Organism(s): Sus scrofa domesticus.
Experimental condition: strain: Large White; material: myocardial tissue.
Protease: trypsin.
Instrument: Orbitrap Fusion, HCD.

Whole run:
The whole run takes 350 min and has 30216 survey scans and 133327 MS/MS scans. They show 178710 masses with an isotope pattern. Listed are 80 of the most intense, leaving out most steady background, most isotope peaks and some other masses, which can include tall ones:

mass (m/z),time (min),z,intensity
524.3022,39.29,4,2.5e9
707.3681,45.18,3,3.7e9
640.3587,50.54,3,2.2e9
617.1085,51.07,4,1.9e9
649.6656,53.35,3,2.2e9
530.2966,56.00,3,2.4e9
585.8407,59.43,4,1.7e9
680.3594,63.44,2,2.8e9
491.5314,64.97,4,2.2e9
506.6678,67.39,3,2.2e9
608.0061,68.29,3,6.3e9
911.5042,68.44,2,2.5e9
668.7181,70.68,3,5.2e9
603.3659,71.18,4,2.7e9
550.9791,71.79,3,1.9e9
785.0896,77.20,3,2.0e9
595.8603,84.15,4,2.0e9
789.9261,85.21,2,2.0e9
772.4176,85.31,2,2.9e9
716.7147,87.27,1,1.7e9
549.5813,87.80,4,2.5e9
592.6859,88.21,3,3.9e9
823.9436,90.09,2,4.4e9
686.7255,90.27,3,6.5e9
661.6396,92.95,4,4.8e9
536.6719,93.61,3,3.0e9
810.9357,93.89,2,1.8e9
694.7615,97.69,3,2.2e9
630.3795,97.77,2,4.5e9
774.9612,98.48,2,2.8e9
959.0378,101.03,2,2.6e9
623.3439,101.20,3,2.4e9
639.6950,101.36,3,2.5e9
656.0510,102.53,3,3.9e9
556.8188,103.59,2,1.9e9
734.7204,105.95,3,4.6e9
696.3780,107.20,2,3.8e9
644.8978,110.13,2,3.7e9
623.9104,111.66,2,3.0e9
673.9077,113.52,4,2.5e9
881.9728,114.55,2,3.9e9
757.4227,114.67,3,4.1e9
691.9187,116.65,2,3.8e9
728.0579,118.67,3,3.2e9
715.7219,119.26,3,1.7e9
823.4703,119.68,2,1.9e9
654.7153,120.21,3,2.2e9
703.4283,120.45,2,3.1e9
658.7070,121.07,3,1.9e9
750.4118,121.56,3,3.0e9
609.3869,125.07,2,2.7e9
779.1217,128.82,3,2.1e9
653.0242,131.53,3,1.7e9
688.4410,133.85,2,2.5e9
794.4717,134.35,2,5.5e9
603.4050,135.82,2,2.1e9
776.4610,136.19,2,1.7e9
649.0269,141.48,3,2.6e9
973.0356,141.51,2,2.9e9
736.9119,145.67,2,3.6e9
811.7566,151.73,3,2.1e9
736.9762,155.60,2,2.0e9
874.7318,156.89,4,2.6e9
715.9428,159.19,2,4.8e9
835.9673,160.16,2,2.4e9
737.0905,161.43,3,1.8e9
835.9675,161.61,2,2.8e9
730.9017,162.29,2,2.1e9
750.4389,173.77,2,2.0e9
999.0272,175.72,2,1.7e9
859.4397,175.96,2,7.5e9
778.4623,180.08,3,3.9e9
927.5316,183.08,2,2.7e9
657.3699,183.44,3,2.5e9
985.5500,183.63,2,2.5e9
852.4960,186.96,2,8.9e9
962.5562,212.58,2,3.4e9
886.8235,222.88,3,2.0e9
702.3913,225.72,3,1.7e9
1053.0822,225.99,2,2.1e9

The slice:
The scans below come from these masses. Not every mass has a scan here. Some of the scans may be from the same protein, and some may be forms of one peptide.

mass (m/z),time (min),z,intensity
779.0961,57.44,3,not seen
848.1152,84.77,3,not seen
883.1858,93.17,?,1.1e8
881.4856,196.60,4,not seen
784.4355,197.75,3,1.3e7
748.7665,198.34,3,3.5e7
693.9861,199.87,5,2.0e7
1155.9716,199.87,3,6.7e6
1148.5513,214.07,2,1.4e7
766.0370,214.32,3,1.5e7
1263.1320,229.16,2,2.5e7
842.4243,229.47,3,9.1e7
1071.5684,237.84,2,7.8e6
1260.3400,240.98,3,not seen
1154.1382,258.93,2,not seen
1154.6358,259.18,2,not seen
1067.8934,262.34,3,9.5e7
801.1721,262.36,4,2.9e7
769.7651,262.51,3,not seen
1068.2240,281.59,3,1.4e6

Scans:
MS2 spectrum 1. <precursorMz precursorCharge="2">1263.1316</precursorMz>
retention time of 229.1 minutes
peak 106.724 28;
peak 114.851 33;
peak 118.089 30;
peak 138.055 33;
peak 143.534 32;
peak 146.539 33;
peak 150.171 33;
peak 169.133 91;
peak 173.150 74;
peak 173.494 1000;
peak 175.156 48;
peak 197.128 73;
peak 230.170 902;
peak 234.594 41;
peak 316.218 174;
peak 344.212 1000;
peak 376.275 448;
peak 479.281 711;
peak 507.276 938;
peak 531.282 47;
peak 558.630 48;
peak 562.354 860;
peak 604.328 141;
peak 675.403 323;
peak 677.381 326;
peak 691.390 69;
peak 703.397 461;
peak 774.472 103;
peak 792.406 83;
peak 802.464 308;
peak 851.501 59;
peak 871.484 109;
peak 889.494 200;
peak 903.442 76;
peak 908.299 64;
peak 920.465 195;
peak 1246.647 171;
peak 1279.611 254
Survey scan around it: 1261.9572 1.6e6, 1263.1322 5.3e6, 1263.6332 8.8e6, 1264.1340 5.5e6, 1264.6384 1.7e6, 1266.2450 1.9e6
Ions assigned:
mz,ion
376.275,y1
562.354,y2
677.381,y3
792.406,y4
920.465,y5
1279.611,y8
344.212,b1
507.276,b2
604.328,b3
703.397,b4
802.464,b5
889.494,b6
1246.647,b9
903.442,y5-NH3
871.484,b6-H2O
316.218,a1
479.281,a2
675.403,a4
774.472,a5
169.133,internal PV-CO
197.128,internal PV
230.170,intact tag
Top candidate: [+229.1629]-NYPVVSIEDPFDQDDWK[+229.1629]
Confidence: 0.99
From: Beta-enolase (ENO3, Q1KYT0)

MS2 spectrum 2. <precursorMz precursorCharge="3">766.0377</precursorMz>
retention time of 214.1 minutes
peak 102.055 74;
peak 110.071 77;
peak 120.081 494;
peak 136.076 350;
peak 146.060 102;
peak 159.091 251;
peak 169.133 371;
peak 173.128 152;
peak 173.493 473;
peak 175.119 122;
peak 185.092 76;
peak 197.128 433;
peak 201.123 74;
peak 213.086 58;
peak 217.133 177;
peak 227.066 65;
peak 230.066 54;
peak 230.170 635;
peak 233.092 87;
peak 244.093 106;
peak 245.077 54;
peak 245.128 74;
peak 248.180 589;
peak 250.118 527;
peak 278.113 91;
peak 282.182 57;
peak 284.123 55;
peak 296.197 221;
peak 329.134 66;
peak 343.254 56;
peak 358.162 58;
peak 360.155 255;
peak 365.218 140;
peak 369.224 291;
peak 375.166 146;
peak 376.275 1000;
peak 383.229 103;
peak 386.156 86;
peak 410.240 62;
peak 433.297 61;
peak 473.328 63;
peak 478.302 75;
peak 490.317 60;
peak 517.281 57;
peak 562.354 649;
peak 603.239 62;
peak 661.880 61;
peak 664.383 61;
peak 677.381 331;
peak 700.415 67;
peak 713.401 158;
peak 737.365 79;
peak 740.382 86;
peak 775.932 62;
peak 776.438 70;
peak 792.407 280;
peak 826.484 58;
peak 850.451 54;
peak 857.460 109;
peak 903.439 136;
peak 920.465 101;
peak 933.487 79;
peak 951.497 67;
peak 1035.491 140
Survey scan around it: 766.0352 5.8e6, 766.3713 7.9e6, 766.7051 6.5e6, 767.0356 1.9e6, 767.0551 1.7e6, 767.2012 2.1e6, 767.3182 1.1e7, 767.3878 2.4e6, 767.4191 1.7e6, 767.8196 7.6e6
Against scan 1, the neutral mass is about 229.16 Da lighter. The peaks in common include scan 1's y1, y2, y3, y4 and y5. Shifted by that mass: that scan's b2 to 278.113, b3 to 375.166.
Ions assigned:
mz,ion
376.275,y1
562.354,y2
677.381,y3
792.407,y4
920.465,y5
1035.491,y6
278.113,b2
375.166,b3
903.439,y5-NH3
250.118,a2
169.133,internal PV-CO
173.128,internal SI-CO
185.092,internal DP-CO
197.128,internal PV
201.123,internal SI
213.086,internal DP
217.133,internal PF-CO
227.066,internal ED-H2O
244.093,internal DQ
245.077,internal ED
245.128,internal PF
296.197,internal PVV
358.162,internal IED
360.155,internal DPF
383.229,internal PVVS
603.239,internal PFDQD
102.055,Imm-E
120.081,Imm-F
136.076,Imm-Y
159.091,Imm-W
230.170,intact tag
Top candidate: NYPVVSIEDPFDQDDWK[+229.1629]
Confidence: 0.99
From: Beta-enolase (ENO3, Q1KYT0)

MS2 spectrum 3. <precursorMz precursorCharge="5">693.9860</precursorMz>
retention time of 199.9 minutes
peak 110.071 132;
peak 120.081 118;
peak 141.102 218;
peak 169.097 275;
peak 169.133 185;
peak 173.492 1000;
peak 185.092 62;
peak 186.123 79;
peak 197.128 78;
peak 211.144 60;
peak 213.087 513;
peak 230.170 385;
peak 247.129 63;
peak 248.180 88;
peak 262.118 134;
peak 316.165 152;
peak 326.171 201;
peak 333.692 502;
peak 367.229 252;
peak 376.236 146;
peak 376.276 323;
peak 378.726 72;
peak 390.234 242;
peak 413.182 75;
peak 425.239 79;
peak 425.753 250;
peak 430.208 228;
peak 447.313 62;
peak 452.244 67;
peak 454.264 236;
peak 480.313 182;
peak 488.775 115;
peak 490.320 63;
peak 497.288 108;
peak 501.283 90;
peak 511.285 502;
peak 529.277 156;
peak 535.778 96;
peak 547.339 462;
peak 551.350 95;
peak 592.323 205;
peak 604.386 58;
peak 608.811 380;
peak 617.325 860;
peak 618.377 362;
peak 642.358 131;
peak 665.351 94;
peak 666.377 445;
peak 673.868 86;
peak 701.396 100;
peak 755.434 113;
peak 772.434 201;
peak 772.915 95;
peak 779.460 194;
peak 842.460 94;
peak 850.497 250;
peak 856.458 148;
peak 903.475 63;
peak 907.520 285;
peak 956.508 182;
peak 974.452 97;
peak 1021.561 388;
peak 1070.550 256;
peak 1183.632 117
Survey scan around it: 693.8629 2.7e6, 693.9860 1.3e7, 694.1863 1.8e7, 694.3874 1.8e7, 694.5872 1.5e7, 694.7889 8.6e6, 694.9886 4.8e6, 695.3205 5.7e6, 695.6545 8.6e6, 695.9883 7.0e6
Ions assigned:
mz,ion
376.276,y1
490.320,y2
547.339,y3
618.377,y4
755.434,y5
842.460,y6
956.508,y8
1070.550,y9
535.778,y9 2+
1183.632,y10
592.323,y10 2+
856.458,y15 2+
367.229,b1
480.313,b2
551.350,b3
666.377,b4
333.692,b4 2+
779.460,b5
390.234,b5 2+
850.497,b6
425.753,b6 2+
907.520,b7
454.264,b7 2+
1021.561,b8
511.285,b8 2+
617.325,b10 2+
673.868,b11 2+
608.811,b10-NH3 2+
665.351,b11-NH3 2+
141.102,internal PA-CO
169.097,internal PA
169.133,internal PV-CO
185.092,internal PD-CO
197.128,internal PV
211.144,internal LP
213.087,internal PD
262.118,internal FN
316.165,internal PAF
326.171,internal PDL
425.239,internal PDLV
430.208,internal PAFN
529.277,internal PAFNV
642.358,internal PAFNVI
110.071,Imm-H
120.081,Imm-F
230.170,intact tag
Top candidate: [+229.1629]-HIADLAGNPDLVLPVPAFNVINGGSHAGNK[+229.1629]
Confidence: 0.99
From: Beta-enolase (ENO3, Q1KYT0)

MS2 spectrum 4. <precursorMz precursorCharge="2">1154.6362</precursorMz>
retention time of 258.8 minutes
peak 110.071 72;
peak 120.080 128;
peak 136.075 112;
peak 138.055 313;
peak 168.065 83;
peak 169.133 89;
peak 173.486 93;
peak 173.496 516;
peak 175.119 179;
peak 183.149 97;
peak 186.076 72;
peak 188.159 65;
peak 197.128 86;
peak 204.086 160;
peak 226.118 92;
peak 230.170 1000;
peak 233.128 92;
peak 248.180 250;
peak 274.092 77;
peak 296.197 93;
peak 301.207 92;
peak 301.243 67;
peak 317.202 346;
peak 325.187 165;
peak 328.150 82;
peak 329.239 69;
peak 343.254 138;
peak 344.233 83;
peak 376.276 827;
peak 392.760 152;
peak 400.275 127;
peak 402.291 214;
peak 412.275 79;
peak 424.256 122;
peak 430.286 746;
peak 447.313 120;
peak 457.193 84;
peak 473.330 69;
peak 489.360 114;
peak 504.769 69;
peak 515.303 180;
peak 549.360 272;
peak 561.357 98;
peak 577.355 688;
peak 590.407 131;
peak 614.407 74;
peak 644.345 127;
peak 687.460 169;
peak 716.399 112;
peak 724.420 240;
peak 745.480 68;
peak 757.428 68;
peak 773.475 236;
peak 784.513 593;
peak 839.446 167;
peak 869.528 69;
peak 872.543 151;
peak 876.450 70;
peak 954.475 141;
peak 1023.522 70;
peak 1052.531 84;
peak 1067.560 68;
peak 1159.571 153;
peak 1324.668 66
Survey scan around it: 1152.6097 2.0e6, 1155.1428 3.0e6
Ions assigned:
mz,ion
376.276,y1
343.254,b1
400.275,b2
716.399,b5
120.080,Imm-F
230.170,intact tag
Top candidate: [+229.1629]-LGNAMFIDEQLELLDK[+229.1629] selected as M+1
Confidence: 0.25
Alternative assignments: [+229.1629]-LPC[+57.0215]TASRPASGRSLFRFR (prob. 0.20)
Different peptides fit this precursor.
From: Serpin domain-containing protein (A0A4X1SG15), if the peptide is right

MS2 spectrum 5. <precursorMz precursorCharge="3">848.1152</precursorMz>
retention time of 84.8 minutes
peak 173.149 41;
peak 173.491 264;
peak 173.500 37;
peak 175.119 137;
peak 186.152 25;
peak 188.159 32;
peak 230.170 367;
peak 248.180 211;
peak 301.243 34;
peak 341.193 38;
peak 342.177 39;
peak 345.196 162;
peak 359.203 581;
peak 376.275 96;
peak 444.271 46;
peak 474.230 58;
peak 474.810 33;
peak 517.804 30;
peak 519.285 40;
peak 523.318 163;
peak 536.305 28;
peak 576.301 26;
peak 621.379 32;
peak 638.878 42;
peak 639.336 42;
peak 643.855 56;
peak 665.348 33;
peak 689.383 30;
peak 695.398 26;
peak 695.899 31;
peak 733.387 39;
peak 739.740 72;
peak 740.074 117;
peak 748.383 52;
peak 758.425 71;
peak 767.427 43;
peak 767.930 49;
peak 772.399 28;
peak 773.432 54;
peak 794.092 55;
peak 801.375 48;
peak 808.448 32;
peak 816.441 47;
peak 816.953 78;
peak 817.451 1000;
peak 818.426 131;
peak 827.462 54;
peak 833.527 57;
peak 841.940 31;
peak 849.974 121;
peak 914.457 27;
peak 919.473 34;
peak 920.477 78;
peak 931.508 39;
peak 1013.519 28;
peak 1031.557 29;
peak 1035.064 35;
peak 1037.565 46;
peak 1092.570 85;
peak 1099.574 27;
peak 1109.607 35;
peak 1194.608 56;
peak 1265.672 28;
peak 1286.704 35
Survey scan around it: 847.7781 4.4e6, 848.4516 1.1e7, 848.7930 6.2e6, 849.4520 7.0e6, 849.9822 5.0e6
Ions assigned:
mz,ion
175.119,y1
359.203,y3
474.230,y4
639.336,y9 2+
1099.574,y15 2+
733.387,y15 3+
345.196,b1
1037.565,b5
519.285,b5 2+
1265.672,b7
1035.064,b12 2+
1092.570,b13 2+
341.193,y3-H2O
342.177,y3-NH3
230.170,intact tag
Top candidate: [+229.1629]-N[+0.9840]GK[+229.1629]YDLDFK[+229.1629]SPDDPSR
Confidence: 0.65
From: Beta-enolase (ENO3, Q1KYT0), if the peptide is right

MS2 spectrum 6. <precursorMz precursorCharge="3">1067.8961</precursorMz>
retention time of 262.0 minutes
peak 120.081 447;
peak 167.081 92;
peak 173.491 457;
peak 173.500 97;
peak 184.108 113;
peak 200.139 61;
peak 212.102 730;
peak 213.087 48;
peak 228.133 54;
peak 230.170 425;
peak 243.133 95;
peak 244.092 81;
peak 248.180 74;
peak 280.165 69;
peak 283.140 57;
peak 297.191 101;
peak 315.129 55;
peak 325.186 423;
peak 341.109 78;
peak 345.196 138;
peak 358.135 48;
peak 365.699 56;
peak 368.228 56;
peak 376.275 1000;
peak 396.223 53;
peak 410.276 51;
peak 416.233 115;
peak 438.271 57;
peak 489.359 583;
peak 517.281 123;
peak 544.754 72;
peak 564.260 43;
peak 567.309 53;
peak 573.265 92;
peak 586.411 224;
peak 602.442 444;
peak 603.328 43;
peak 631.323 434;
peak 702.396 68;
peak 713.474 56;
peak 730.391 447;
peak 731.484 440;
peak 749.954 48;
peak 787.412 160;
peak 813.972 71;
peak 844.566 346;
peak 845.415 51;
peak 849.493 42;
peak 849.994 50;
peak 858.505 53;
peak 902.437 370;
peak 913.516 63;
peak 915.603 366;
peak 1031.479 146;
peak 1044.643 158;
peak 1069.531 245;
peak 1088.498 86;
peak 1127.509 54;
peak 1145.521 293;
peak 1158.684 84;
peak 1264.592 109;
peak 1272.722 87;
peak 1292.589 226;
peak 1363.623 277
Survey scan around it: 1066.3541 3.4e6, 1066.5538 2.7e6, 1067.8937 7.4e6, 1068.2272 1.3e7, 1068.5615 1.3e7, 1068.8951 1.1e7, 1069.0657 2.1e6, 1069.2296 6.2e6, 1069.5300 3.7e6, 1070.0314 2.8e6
Ions assigned:
mz,ion
376.275,y1
489.359,y2
602.442,y3
731.484,y4
844.566,y5
915.603,y6
1044.643,y7
1158.684,y8
1272.722,y9
345.196,b1
416.233,b2
517.281,b3
631.323,b4
730.391,b5
787.412,b6
902.437,b7
1031.479,b8
1088.498,b9
1145.521,b10
1292.589,b11
1363.623,b12
713.474,y4-H2O
1127.509,b10-H2O
603.328,a4
702.396,a5
1264.592,a11
184.108,internal PN-CO
200.139,internal NI-CO
212.102,internal PN
228.133,internal NI
243.133,internal LE
244.092,internal EN
283.140,internal APN
315.129,internal NEA
325.186,internal PNI
358.135,internal ENN
396.223,internal APNI
438.271,internal PNIL
567.309,internal PNILE
120.081,Imm-F
230.170,intact tag
Top candidate: [+229.1629]-DATNVGDEGGFAPNILENNEALELLK[+229.1629]
Confidence: 0.99
From: Beta-enolase (ENO3, Q1KYT0)

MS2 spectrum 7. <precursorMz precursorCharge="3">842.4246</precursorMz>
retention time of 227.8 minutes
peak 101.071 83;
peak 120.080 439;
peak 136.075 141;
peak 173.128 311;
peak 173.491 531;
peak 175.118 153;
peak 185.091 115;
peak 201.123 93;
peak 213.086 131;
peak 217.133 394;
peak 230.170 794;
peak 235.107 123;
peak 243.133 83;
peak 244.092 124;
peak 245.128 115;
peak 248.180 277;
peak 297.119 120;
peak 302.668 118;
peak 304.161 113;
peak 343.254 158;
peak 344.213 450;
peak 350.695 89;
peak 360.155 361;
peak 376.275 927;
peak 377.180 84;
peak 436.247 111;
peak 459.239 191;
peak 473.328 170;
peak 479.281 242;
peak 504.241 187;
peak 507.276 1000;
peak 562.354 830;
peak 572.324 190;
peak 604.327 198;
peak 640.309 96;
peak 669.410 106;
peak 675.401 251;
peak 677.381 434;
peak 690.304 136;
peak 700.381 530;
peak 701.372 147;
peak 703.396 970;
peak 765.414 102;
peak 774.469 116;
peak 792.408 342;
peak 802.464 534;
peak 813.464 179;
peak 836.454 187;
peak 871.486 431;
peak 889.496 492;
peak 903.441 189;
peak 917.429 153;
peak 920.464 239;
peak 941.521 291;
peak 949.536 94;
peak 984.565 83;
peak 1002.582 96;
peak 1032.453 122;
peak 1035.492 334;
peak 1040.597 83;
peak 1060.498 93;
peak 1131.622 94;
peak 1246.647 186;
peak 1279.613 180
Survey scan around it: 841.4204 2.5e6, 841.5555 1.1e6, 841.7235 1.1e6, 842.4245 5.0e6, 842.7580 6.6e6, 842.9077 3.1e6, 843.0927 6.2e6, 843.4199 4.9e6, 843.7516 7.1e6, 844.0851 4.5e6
The same neutral mass as scan 1, in a different charge state. The peaks in common include that scan's b6, b9, y1, y2, y3, y4, y5 and y8.
Ions assigned:
mz,ion
376.275,y1
562.354,y2
677.381,y3
792.408,y4
920.464,y5
1035.492,y6
1279.613,y8
640.309,y8 2+
344.213,b1
507.276,b2
604.327,b3
703.396,b4
802.464,b5
889.496,b6
1002.582,b7
1131.622,b8
1246.647,b9
903.441,y5-NH3
871.486,b6-H2O
984.565,b7-H2O
479.281,a2
675.401,a4
774.469,a5
173.128,internal SI-CO
185.091,internal DP-CO
201.123,internal SI
213.086,internal DP
217.133,internal PF-CO
243.133,internal IE
244.092,internal DQ
245.128,internal PF
360.155,internal DPF
101.071,Imm-Q
120.080,Imm-F
136.075,Imm-Y
230.170,intact tag
Top candidate: [+229.1629]-NYPVVSIEDPFDQDDWK[+229.1629]
Confidence: 0.99
From: Beta-enolase (ENO3, Q1KYT0)

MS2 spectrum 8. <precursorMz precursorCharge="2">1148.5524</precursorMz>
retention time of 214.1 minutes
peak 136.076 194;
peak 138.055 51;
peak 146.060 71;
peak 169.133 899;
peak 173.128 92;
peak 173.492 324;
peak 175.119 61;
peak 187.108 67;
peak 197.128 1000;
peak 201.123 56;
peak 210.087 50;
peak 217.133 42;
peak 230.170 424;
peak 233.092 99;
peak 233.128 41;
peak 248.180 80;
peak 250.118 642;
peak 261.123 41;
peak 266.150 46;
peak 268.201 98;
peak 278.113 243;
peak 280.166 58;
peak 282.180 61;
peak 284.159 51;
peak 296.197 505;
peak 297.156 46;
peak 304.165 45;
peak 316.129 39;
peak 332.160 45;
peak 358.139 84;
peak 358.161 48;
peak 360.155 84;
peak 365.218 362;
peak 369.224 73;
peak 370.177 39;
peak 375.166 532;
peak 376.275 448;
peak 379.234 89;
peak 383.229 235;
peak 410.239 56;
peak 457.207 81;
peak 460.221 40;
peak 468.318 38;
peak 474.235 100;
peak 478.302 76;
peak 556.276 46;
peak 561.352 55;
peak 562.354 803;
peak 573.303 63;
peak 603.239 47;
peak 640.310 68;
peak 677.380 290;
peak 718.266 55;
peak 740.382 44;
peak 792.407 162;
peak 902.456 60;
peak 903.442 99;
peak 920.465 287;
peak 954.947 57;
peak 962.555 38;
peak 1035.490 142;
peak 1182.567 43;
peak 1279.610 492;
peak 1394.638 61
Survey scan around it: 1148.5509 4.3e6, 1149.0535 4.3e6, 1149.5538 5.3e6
The same neutral mass as scan 2, in a different charge state and at about the same time. Recurring here: that scan's b2, b3, y1, y2, y3, y4, y5 and y6.
Ions assigned:
mz,ion
376.275,y1
562.354,y2
677.380,y3
792.407,y4
920.465,y5
1035.490,y6
1182.567,y7
1279.610,y8
640.310,y8 2+
1394.638,y9
278.113,b2
375.166,b3
474.235,b4
573.303,b5
902.456,b8
903.442,y5-NH3
358.139,b3-NH3
457.207,b4-NH3
556.276,b5-NH3
250.118,a2
169.133,internal PV-CO
173.128,internal SI-CO
187.108,internal VS
197.128,internal PV
201.123,internal SI
233.128,internal YP-CO
261.123,internal YP
296.197,internal PVV
358.161,internal IED
360.155,internal DPF
383.229,internal PVVS
603.239,internal PFDQD
718.266,internal PFDQDD
136.076,Imm-Y
230.170,intact tag
Top candidate: NYPVVSIEDPFDQDDWK[+229.1629]
Confidence: 0.99
From: Beta-enolase (ENO3, Q1KYT0)

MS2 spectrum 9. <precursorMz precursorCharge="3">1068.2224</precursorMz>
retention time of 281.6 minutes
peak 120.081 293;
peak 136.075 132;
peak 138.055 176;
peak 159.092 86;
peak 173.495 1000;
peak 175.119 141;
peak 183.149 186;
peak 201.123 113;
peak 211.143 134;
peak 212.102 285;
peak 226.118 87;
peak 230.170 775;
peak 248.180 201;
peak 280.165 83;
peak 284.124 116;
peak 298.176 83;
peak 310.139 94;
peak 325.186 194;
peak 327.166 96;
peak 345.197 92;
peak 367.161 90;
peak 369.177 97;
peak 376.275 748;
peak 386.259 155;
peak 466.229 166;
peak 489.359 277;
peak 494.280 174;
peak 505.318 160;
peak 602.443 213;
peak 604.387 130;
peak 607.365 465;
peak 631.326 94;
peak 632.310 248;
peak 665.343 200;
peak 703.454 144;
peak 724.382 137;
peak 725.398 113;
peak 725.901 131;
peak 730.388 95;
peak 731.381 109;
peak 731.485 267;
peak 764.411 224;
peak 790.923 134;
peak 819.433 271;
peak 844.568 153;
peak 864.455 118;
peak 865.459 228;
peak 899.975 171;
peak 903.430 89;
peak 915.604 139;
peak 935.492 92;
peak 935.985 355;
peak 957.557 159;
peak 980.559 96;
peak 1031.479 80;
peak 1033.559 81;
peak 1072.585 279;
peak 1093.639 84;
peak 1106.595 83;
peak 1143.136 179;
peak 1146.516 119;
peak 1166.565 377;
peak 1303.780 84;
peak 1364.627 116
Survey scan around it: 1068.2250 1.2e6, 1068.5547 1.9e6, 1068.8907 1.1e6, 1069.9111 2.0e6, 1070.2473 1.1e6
Compared with scan 6, this peptide measures about 0.98 Da heavier. The peaks in common include that scan's b1, y1, y2, y3, y4, y5 and y6. Shifted by that mass: scan 6's b4 to 632.310, b5 to 731.381, b7 to 903.430, b10 to 1146.516, b12 to 1364.627.
Ions assigned:
mz,ion
376.275,y1
489.359,y2
602.443,y3
731.485,y4
844.568,y5
915.604,y6
345.197,b1
632.310,b4
731.381,b5
903.430,b7
1146.516,b10
1364.627,b12
325.186,internal PNI
120.081,Imm-F
230.170,intact tag
Top candidate: [+229.1629]-DATN[+0.9840]VGDEGGFAPNILENNEALELLK[+229.1629]
Confidence: 0.80
From: Beta-enolase (ENO3, Q1KYT0), if the peptide is right

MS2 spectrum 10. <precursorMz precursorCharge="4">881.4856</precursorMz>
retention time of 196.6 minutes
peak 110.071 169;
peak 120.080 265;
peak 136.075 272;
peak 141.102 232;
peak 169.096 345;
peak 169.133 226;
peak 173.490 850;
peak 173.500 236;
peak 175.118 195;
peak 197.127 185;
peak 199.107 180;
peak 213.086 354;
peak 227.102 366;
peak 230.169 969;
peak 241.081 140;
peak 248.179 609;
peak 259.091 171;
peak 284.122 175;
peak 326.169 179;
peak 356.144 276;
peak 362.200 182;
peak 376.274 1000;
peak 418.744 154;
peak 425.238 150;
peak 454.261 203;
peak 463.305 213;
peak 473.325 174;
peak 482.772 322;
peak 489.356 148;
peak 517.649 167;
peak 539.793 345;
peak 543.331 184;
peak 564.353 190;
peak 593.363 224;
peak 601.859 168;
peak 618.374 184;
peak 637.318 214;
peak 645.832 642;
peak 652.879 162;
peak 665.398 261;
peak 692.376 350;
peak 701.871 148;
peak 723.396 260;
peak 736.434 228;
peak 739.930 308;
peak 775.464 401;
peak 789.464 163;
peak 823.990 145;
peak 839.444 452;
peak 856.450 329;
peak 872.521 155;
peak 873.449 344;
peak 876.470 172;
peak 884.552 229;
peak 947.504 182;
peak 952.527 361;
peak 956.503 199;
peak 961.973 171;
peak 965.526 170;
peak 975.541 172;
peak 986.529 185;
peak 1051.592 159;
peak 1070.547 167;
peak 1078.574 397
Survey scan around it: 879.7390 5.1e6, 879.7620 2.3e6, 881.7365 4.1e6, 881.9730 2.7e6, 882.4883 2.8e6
Ions assigned:
mz,ion
376.274,y1
618.374,y4
956.503,y8
1070.547,y9
856.450,y15 2+
723.396,b4
362.200,b4 2+
418.744,b5 2+
454.261,b6 2+
482.772,b7 2+
1078.574,b8
539.793,b8 2+
645.832,b10 2+
1051.592,y19-H2O 2+
637.318,b10-NH3 2+
326.169,internal PDL
425.238,internal PDLV
110.071,Imm-H
120.080,Imm-F
230.169,intact tag
Top candidate: [+229.1629]-H[+57.0215]IADLAGNPDLVLPVPAFNVINGGSHAGNK[+229.1629]
Confidence: 0.35
From: Beta-enolase (ENO3, Q1KYT0), if the peptide is right

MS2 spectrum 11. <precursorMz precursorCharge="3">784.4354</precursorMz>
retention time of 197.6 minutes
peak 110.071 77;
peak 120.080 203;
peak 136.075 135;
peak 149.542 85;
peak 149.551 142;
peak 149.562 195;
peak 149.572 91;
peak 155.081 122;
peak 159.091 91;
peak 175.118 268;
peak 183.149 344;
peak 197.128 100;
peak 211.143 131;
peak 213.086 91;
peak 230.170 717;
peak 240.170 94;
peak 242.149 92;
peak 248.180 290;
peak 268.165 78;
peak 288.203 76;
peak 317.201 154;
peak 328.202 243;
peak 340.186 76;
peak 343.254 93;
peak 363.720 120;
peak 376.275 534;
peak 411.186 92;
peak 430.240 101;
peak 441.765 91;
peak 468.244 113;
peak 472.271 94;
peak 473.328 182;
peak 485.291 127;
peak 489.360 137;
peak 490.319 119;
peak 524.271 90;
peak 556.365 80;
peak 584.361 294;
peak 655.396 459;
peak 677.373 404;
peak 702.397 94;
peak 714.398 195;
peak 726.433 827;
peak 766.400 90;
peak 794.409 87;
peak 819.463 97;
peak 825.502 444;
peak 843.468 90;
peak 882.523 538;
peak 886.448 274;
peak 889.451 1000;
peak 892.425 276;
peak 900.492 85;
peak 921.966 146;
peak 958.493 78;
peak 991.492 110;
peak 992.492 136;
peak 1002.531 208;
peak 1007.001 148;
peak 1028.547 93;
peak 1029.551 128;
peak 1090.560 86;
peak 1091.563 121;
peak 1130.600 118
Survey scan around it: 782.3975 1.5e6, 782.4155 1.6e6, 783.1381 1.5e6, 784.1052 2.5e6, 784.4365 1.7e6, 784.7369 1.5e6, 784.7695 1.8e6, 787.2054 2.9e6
Ions assigned:
mz,ion
175.118,y1
288.203,y2
677.373,y5
889.451,y7
1002.531,y8
1130.600,y9
317.201,b1
485.291,b3
584.361,b4
655.396,b5
726.433,b6
825.502,b7
882.523,b8
556.365,a4
155.081,internal GP
183.149,internal PI-CO
211.143,internal PI
213.086,internal PD
242.149,internal QL
268.165,internal PAV
340.186,internal PIE
468.244,internal PIEQ
120.080,Imm-F
230.170,intact tag
Top candidate: [+229.1629]-SPAVAAVGPIEQLPDFNQIR
Confidence: 0.99
From: Mitochondrial-processing peptidase subunit beta (A0A480YU03)

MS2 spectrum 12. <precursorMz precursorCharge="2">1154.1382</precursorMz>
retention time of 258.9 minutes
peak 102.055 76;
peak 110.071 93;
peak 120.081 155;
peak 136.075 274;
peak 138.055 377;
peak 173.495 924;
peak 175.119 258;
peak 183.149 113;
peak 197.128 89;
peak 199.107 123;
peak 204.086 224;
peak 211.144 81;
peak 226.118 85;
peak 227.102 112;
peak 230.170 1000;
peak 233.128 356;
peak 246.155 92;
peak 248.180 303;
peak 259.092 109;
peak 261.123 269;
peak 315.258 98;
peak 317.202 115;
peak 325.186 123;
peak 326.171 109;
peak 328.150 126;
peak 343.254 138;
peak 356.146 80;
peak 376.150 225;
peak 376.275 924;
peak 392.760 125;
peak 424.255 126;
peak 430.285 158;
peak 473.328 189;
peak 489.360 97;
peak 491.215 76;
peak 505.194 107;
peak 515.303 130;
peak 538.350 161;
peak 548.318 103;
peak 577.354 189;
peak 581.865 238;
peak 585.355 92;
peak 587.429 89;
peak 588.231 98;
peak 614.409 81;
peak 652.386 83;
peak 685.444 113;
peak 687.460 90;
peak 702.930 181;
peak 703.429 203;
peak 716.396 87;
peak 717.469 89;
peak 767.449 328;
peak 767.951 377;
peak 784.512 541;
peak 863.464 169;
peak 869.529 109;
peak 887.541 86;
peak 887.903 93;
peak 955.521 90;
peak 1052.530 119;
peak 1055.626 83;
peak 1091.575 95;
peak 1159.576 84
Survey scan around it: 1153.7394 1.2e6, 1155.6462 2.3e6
Ions assigned:
mz,ion
376.275,y1
717.469,y4
343.254,b1
585.355,b4
716.396,b5
863.464,b6
1091.575,b8
315.258,a1
102.055,Imm-E
120.081,Imm-F
230.170,intact tag
Top candidate: [+229.1629]-LGNAMFIDEQLELLDK[+229.1629]
Confidence: 0.90
From: Serpin domain-containing protein (A0A4X1SG15)

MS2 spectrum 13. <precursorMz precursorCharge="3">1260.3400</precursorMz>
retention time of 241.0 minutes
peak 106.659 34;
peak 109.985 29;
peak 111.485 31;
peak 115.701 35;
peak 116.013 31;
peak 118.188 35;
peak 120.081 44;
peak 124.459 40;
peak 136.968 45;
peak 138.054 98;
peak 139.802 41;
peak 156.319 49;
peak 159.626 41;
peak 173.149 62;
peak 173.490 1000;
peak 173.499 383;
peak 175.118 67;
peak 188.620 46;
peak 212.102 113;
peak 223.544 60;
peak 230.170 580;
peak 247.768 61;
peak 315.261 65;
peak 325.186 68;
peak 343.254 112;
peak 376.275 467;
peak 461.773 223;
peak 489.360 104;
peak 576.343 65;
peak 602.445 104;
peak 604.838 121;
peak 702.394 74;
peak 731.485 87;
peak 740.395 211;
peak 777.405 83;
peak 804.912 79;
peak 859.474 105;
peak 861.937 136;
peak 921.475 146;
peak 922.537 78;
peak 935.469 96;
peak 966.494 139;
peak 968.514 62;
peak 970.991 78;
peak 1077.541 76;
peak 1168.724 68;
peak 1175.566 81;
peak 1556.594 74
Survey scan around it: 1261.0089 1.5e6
Relative to scan 6, this peptide measures about 577.33 Da heavier. Shared peaks include scan 6's y1, y2, y3 and y4. Shifted by that mass: that scan's b1 to 922.537 (b4 here).
Ions assigned:
mz,ion
376.275,y1
489.360,y2
602.445,y3
731.485,y4
922.537,b4
461.773,b4 2+
604.838,b7 2+
740.395,b10 2+
804.912,b11 2+
861.937,b13 2+
935.469,b14 2+
970.991,b15 2+
325.186,internal PNI
120.081,Imm-F
230.170,intact tag
Top candidate: [+229.1629]-YGK[+229.1629]DATNVGDEGGFAPNILENNEALELLK[+229.1629]
Confidence: 0.90
From: Beta-enolase (ENO3, Q1KYT0)

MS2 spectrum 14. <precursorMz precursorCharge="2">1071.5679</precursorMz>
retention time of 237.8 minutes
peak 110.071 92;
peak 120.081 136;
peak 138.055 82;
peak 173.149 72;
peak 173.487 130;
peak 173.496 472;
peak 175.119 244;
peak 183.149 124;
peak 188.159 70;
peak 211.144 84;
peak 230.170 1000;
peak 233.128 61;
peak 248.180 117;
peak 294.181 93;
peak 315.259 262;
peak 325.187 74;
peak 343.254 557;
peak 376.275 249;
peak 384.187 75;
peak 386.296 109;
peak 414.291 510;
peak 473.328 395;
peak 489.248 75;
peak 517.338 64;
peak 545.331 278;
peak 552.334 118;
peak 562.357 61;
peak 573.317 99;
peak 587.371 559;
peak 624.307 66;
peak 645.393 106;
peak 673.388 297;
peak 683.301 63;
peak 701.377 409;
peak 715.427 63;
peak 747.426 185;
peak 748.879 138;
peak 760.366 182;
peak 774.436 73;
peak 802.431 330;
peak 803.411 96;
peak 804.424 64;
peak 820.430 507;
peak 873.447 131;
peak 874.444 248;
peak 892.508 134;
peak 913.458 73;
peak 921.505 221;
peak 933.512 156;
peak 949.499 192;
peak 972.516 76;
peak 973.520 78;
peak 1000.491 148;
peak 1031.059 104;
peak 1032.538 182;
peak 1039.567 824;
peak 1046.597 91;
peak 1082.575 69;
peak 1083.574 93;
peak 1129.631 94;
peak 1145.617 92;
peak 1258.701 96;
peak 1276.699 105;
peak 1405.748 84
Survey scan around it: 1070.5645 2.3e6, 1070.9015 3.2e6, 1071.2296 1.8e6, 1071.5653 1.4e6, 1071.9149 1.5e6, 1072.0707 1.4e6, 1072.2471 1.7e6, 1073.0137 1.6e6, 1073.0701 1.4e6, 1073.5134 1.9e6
Ions assigned:
mz,ion
175.119,y1
624.307,y6
820.430,y8
933.512,y9
1046.597,y10
343.254,b1
414.291,b2
545.331,b3
673.388,b4
802.431,b5
949.499,b6
1129.631,y11-CH4SO
1276.699,y12-CH4SO
1405.748,y13-CH4SO
1032.538,b7-CH4SO
1145.617,b8-CH4SO
1258.701,b9-CH4SO
315.259,a1
386.296,a2
517.338,a3
645.393,a4
774.436,a5
921.505,a6
1039.567,precursor-CH4SO 2+
325.187,internal PVGA
120.081,Imm-F
230.170,intact tag
Top candidate: [+229.1629]-LAMQEFM[+15.9949]ILPVGASSFR
Confidence: 0.99
From: Beta-enolase (ENO3, Q1KYT0)
Likely co-fragmented peptide: [+229.1629]-TADQDLVVDVGQPLTM[+15.9949]VVPYDAYPK[+229.1629], 3+, precursor 1070.23. Ions: y1 376.275, y2 473.328, b5 760.366, b6 873.447, b7 972.516, y7 1082.575

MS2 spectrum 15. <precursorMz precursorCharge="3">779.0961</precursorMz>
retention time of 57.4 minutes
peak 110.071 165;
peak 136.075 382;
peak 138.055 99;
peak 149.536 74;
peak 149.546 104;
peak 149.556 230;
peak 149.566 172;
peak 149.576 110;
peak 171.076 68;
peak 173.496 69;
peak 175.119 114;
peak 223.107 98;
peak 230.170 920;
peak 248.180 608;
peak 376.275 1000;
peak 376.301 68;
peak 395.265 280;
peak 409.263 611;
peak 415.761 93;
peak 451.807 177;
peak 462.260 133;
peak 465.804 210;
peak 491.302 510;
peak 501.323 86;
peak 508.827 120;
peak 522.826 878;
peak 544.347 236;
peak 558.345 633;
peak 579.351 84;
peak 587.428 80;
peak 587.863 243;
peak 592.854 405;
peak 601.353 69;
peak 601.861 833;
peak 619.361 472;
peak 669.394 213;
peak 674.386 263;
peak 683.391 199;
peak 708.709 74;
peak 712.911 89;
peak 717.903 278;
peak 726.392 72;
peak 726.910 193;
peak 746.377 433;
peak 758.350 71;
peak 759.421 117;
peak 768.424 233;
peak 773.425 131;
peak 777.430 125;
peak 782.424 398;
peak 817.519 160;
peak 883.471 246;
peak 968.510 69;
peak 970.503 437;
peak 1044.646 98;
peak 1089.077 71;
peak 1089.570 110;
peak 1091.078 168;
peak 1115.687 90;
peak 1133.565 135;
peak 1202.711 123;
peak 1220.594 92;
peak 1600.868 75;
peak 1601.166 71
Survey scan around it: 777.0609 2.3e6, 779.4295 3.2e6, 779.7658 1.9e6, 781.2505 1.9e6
Ions assigned:
mz,ion
376.275,y1
491.302,y2
619.361,y3
782.424,y4
883.471,y5
970.503,y6
1133.565,y7
1220.594,y8
587.428,b1
817.519,b3
409.263,b3 2+
465.804,b4 2+
1044.646,b5
522.826,b5 2+
1115.687,b6
558.345,b6 2+
1202.711,b7
601.861,b7 2+
683.391,b8 2+
726.910,b9 2+
777.430,b10 2+
601.353,y3-H2O
592.854,b7-H2O 2+
674.386,b8-H2O 2+
717.903,b9-H2O 2+
768.424,b10-H2O 2+
773.425,precursor-NH3 3+
136.075,Imm-Y
230.170,intact tag
Top candidate: [+229.1629]-K[+229.1629]TEINASYSTYQDK[+229.1629]
Confidence: 0.99
From: Membrane cofactor protein (A0A480W2Z4)

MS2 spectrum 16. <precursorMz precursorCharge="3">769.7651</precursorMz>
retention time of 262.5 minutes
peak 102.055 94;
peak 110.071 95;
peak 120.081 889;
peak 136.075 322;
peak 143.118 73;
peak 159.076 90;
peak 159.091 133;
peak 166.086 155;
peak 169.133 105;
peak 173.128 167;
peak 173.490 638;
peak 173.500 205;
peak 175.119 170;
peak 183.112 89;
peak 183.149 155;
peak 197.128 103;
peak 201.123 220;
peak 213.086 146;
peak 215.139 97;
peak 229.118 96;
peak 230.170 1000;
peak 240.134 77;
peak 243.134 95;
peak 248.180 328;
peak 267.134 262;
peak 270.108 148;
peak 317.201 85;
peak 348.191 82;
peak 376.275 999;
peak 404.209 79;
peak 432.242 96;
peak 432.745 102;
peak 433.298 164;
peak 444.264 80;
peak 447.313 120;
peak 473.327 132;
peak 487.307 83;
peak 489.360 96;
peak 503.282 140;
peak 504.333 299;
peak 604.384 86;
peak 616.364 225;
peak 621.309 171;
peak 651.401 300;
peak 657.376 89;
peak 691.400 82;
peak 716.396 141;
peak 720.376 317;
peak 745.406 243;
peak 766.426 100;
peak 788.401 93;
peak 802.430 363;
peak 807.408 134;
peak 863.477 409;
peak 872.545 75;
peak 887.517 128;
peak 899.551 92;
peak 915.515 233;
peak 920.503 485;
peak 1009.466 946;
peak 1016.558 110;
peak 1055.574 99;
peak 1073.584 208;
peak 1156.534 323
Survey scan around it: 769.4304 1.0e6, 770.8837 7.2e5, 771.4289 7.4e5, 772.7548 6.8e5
Ions assigned:
mz,ion
376.275,y1
504.333,y2
651.401,y3
766.426,y4
863.477,y5
432.242,y5 2+
920.503,y6
317.201,b1
503.282,b2
616.364,b3
745.406,b4
802.430,b5
915.515,b6
1016.558,b7
1073.584,b8
487.307,y2-NH3
1055.574,b8-H2O
887.517,a6
270.108,internal GPD
102.055,Imm-E
120.081,Imm-F
159.091,Imm-W
230.170,intact tag
432.745,y5 2+ isotope
Top candidate: [+229.1629]-SWIEGLTGLSIGPDFQK[+229.1629] selected as M+1
Confidence: 0.90

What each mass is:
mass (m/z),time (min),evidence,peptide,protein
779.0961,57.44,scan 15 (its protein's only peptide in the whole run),[+229.1629]-K[+229.1629]TEINASYSTYQDK[+229.1629],Membrane cofactor protein (A0A480W2Z4) (rests on one peptide)
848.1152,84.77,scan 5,[+229.1629]-N[+0.9840]GK[+229.1629]YDLDFK[+229.1629]SPDDPSR (uncertain),"ENO3, if the peptide is right"
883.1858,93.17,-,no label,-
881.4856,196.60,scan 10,[+229.1629]-H[+57.0215]IADLAGNPDLVLPVPAFNVINGGSHAGNK[+229.1629] (only a guess),"ENO3, if the peptide is right"
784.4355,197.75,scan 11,[+229.1629]-SPAVAAVGPIEQLPDFNQIR,Mitochondrial-processing peptidase subunit beta (A0A480YU03)
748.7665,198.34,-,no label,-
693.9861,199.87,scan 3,[+229.1629]-HIADLAGNPDLVLPVPAFNVINGGSHAGNK[+229.1629],ENO3
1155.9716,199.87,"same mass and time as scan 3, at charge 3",[+229.1629]-HIADLAGNPDLVLPVPAFNVINGGSHAGNK[+229.1629],ENO3
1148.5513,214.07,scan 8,NYPVVSIEDPFDQDDWK[+229.1629],ENO3
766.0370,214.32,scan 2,NYPVVSIEDPFDQDDWK[+229.1629],ENO3
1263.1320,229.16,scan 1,[+229.1629]-NYPVVSIEDPFDQDDWK[+229.1629],ENO3
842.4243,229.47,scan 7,[+229.1629]-NYPVVSIEDPFDQDDWK[+229.1629],ENO3
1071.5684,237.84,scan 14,[+229.1629]-LAMQEFM[+15.9949]ILPVGASSFR,ENO3
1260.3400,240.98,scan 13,[+229.1629]-YGK[+229.1629]DATNVGDEGGFAPNILENNEALELLK[+229.1629],ENO3
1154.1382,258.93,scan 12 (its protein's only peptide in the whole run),[+229.1629]-LGNAMFIDEQLELLDK[+229.1629],Serpin domain-containing protein (A0A4X1SG15) (rests on one peptide)
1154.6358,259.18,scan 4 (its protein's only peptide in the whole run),[+229.1629]-LGNAMFIDEQLELLDK[+229.1629] selected as M+1 (only a guess),"Serpin domain-containing protein (A0A4X1SG15), if the peptide is right (rests on one peptide)"
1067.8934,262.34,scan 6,[+229.1629]-DATNVGDEGGFAPNILENNEALELLK[+229.1629],ENO3
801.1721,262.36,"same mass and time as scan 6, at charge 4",[+229.1629]-DATNVGDEGGFAPNILENNEALELLK[+229.1629],ENO3
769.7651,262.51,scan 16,[+229.1629]-SWIEGLTGLSIGPDFQK[+229.1629] selected as M+1,-
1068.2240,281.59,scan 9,[+229.1629]-DATN[+0.9840]VGDEGGFAPNILENNEALELLK[+229.1629] (uncertain),"ENO3, if the peptide is right"

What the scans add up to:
- Scans 1, 2, 3, 6, 7, 8, 13 and 14: 5 peptides of Beta-enolase (ENO3, Q1KYT0). These scans cover residues 133-179, 200-228 and 286-302 of its 434 residues. Scans 5, 9 and 10 may belong here too.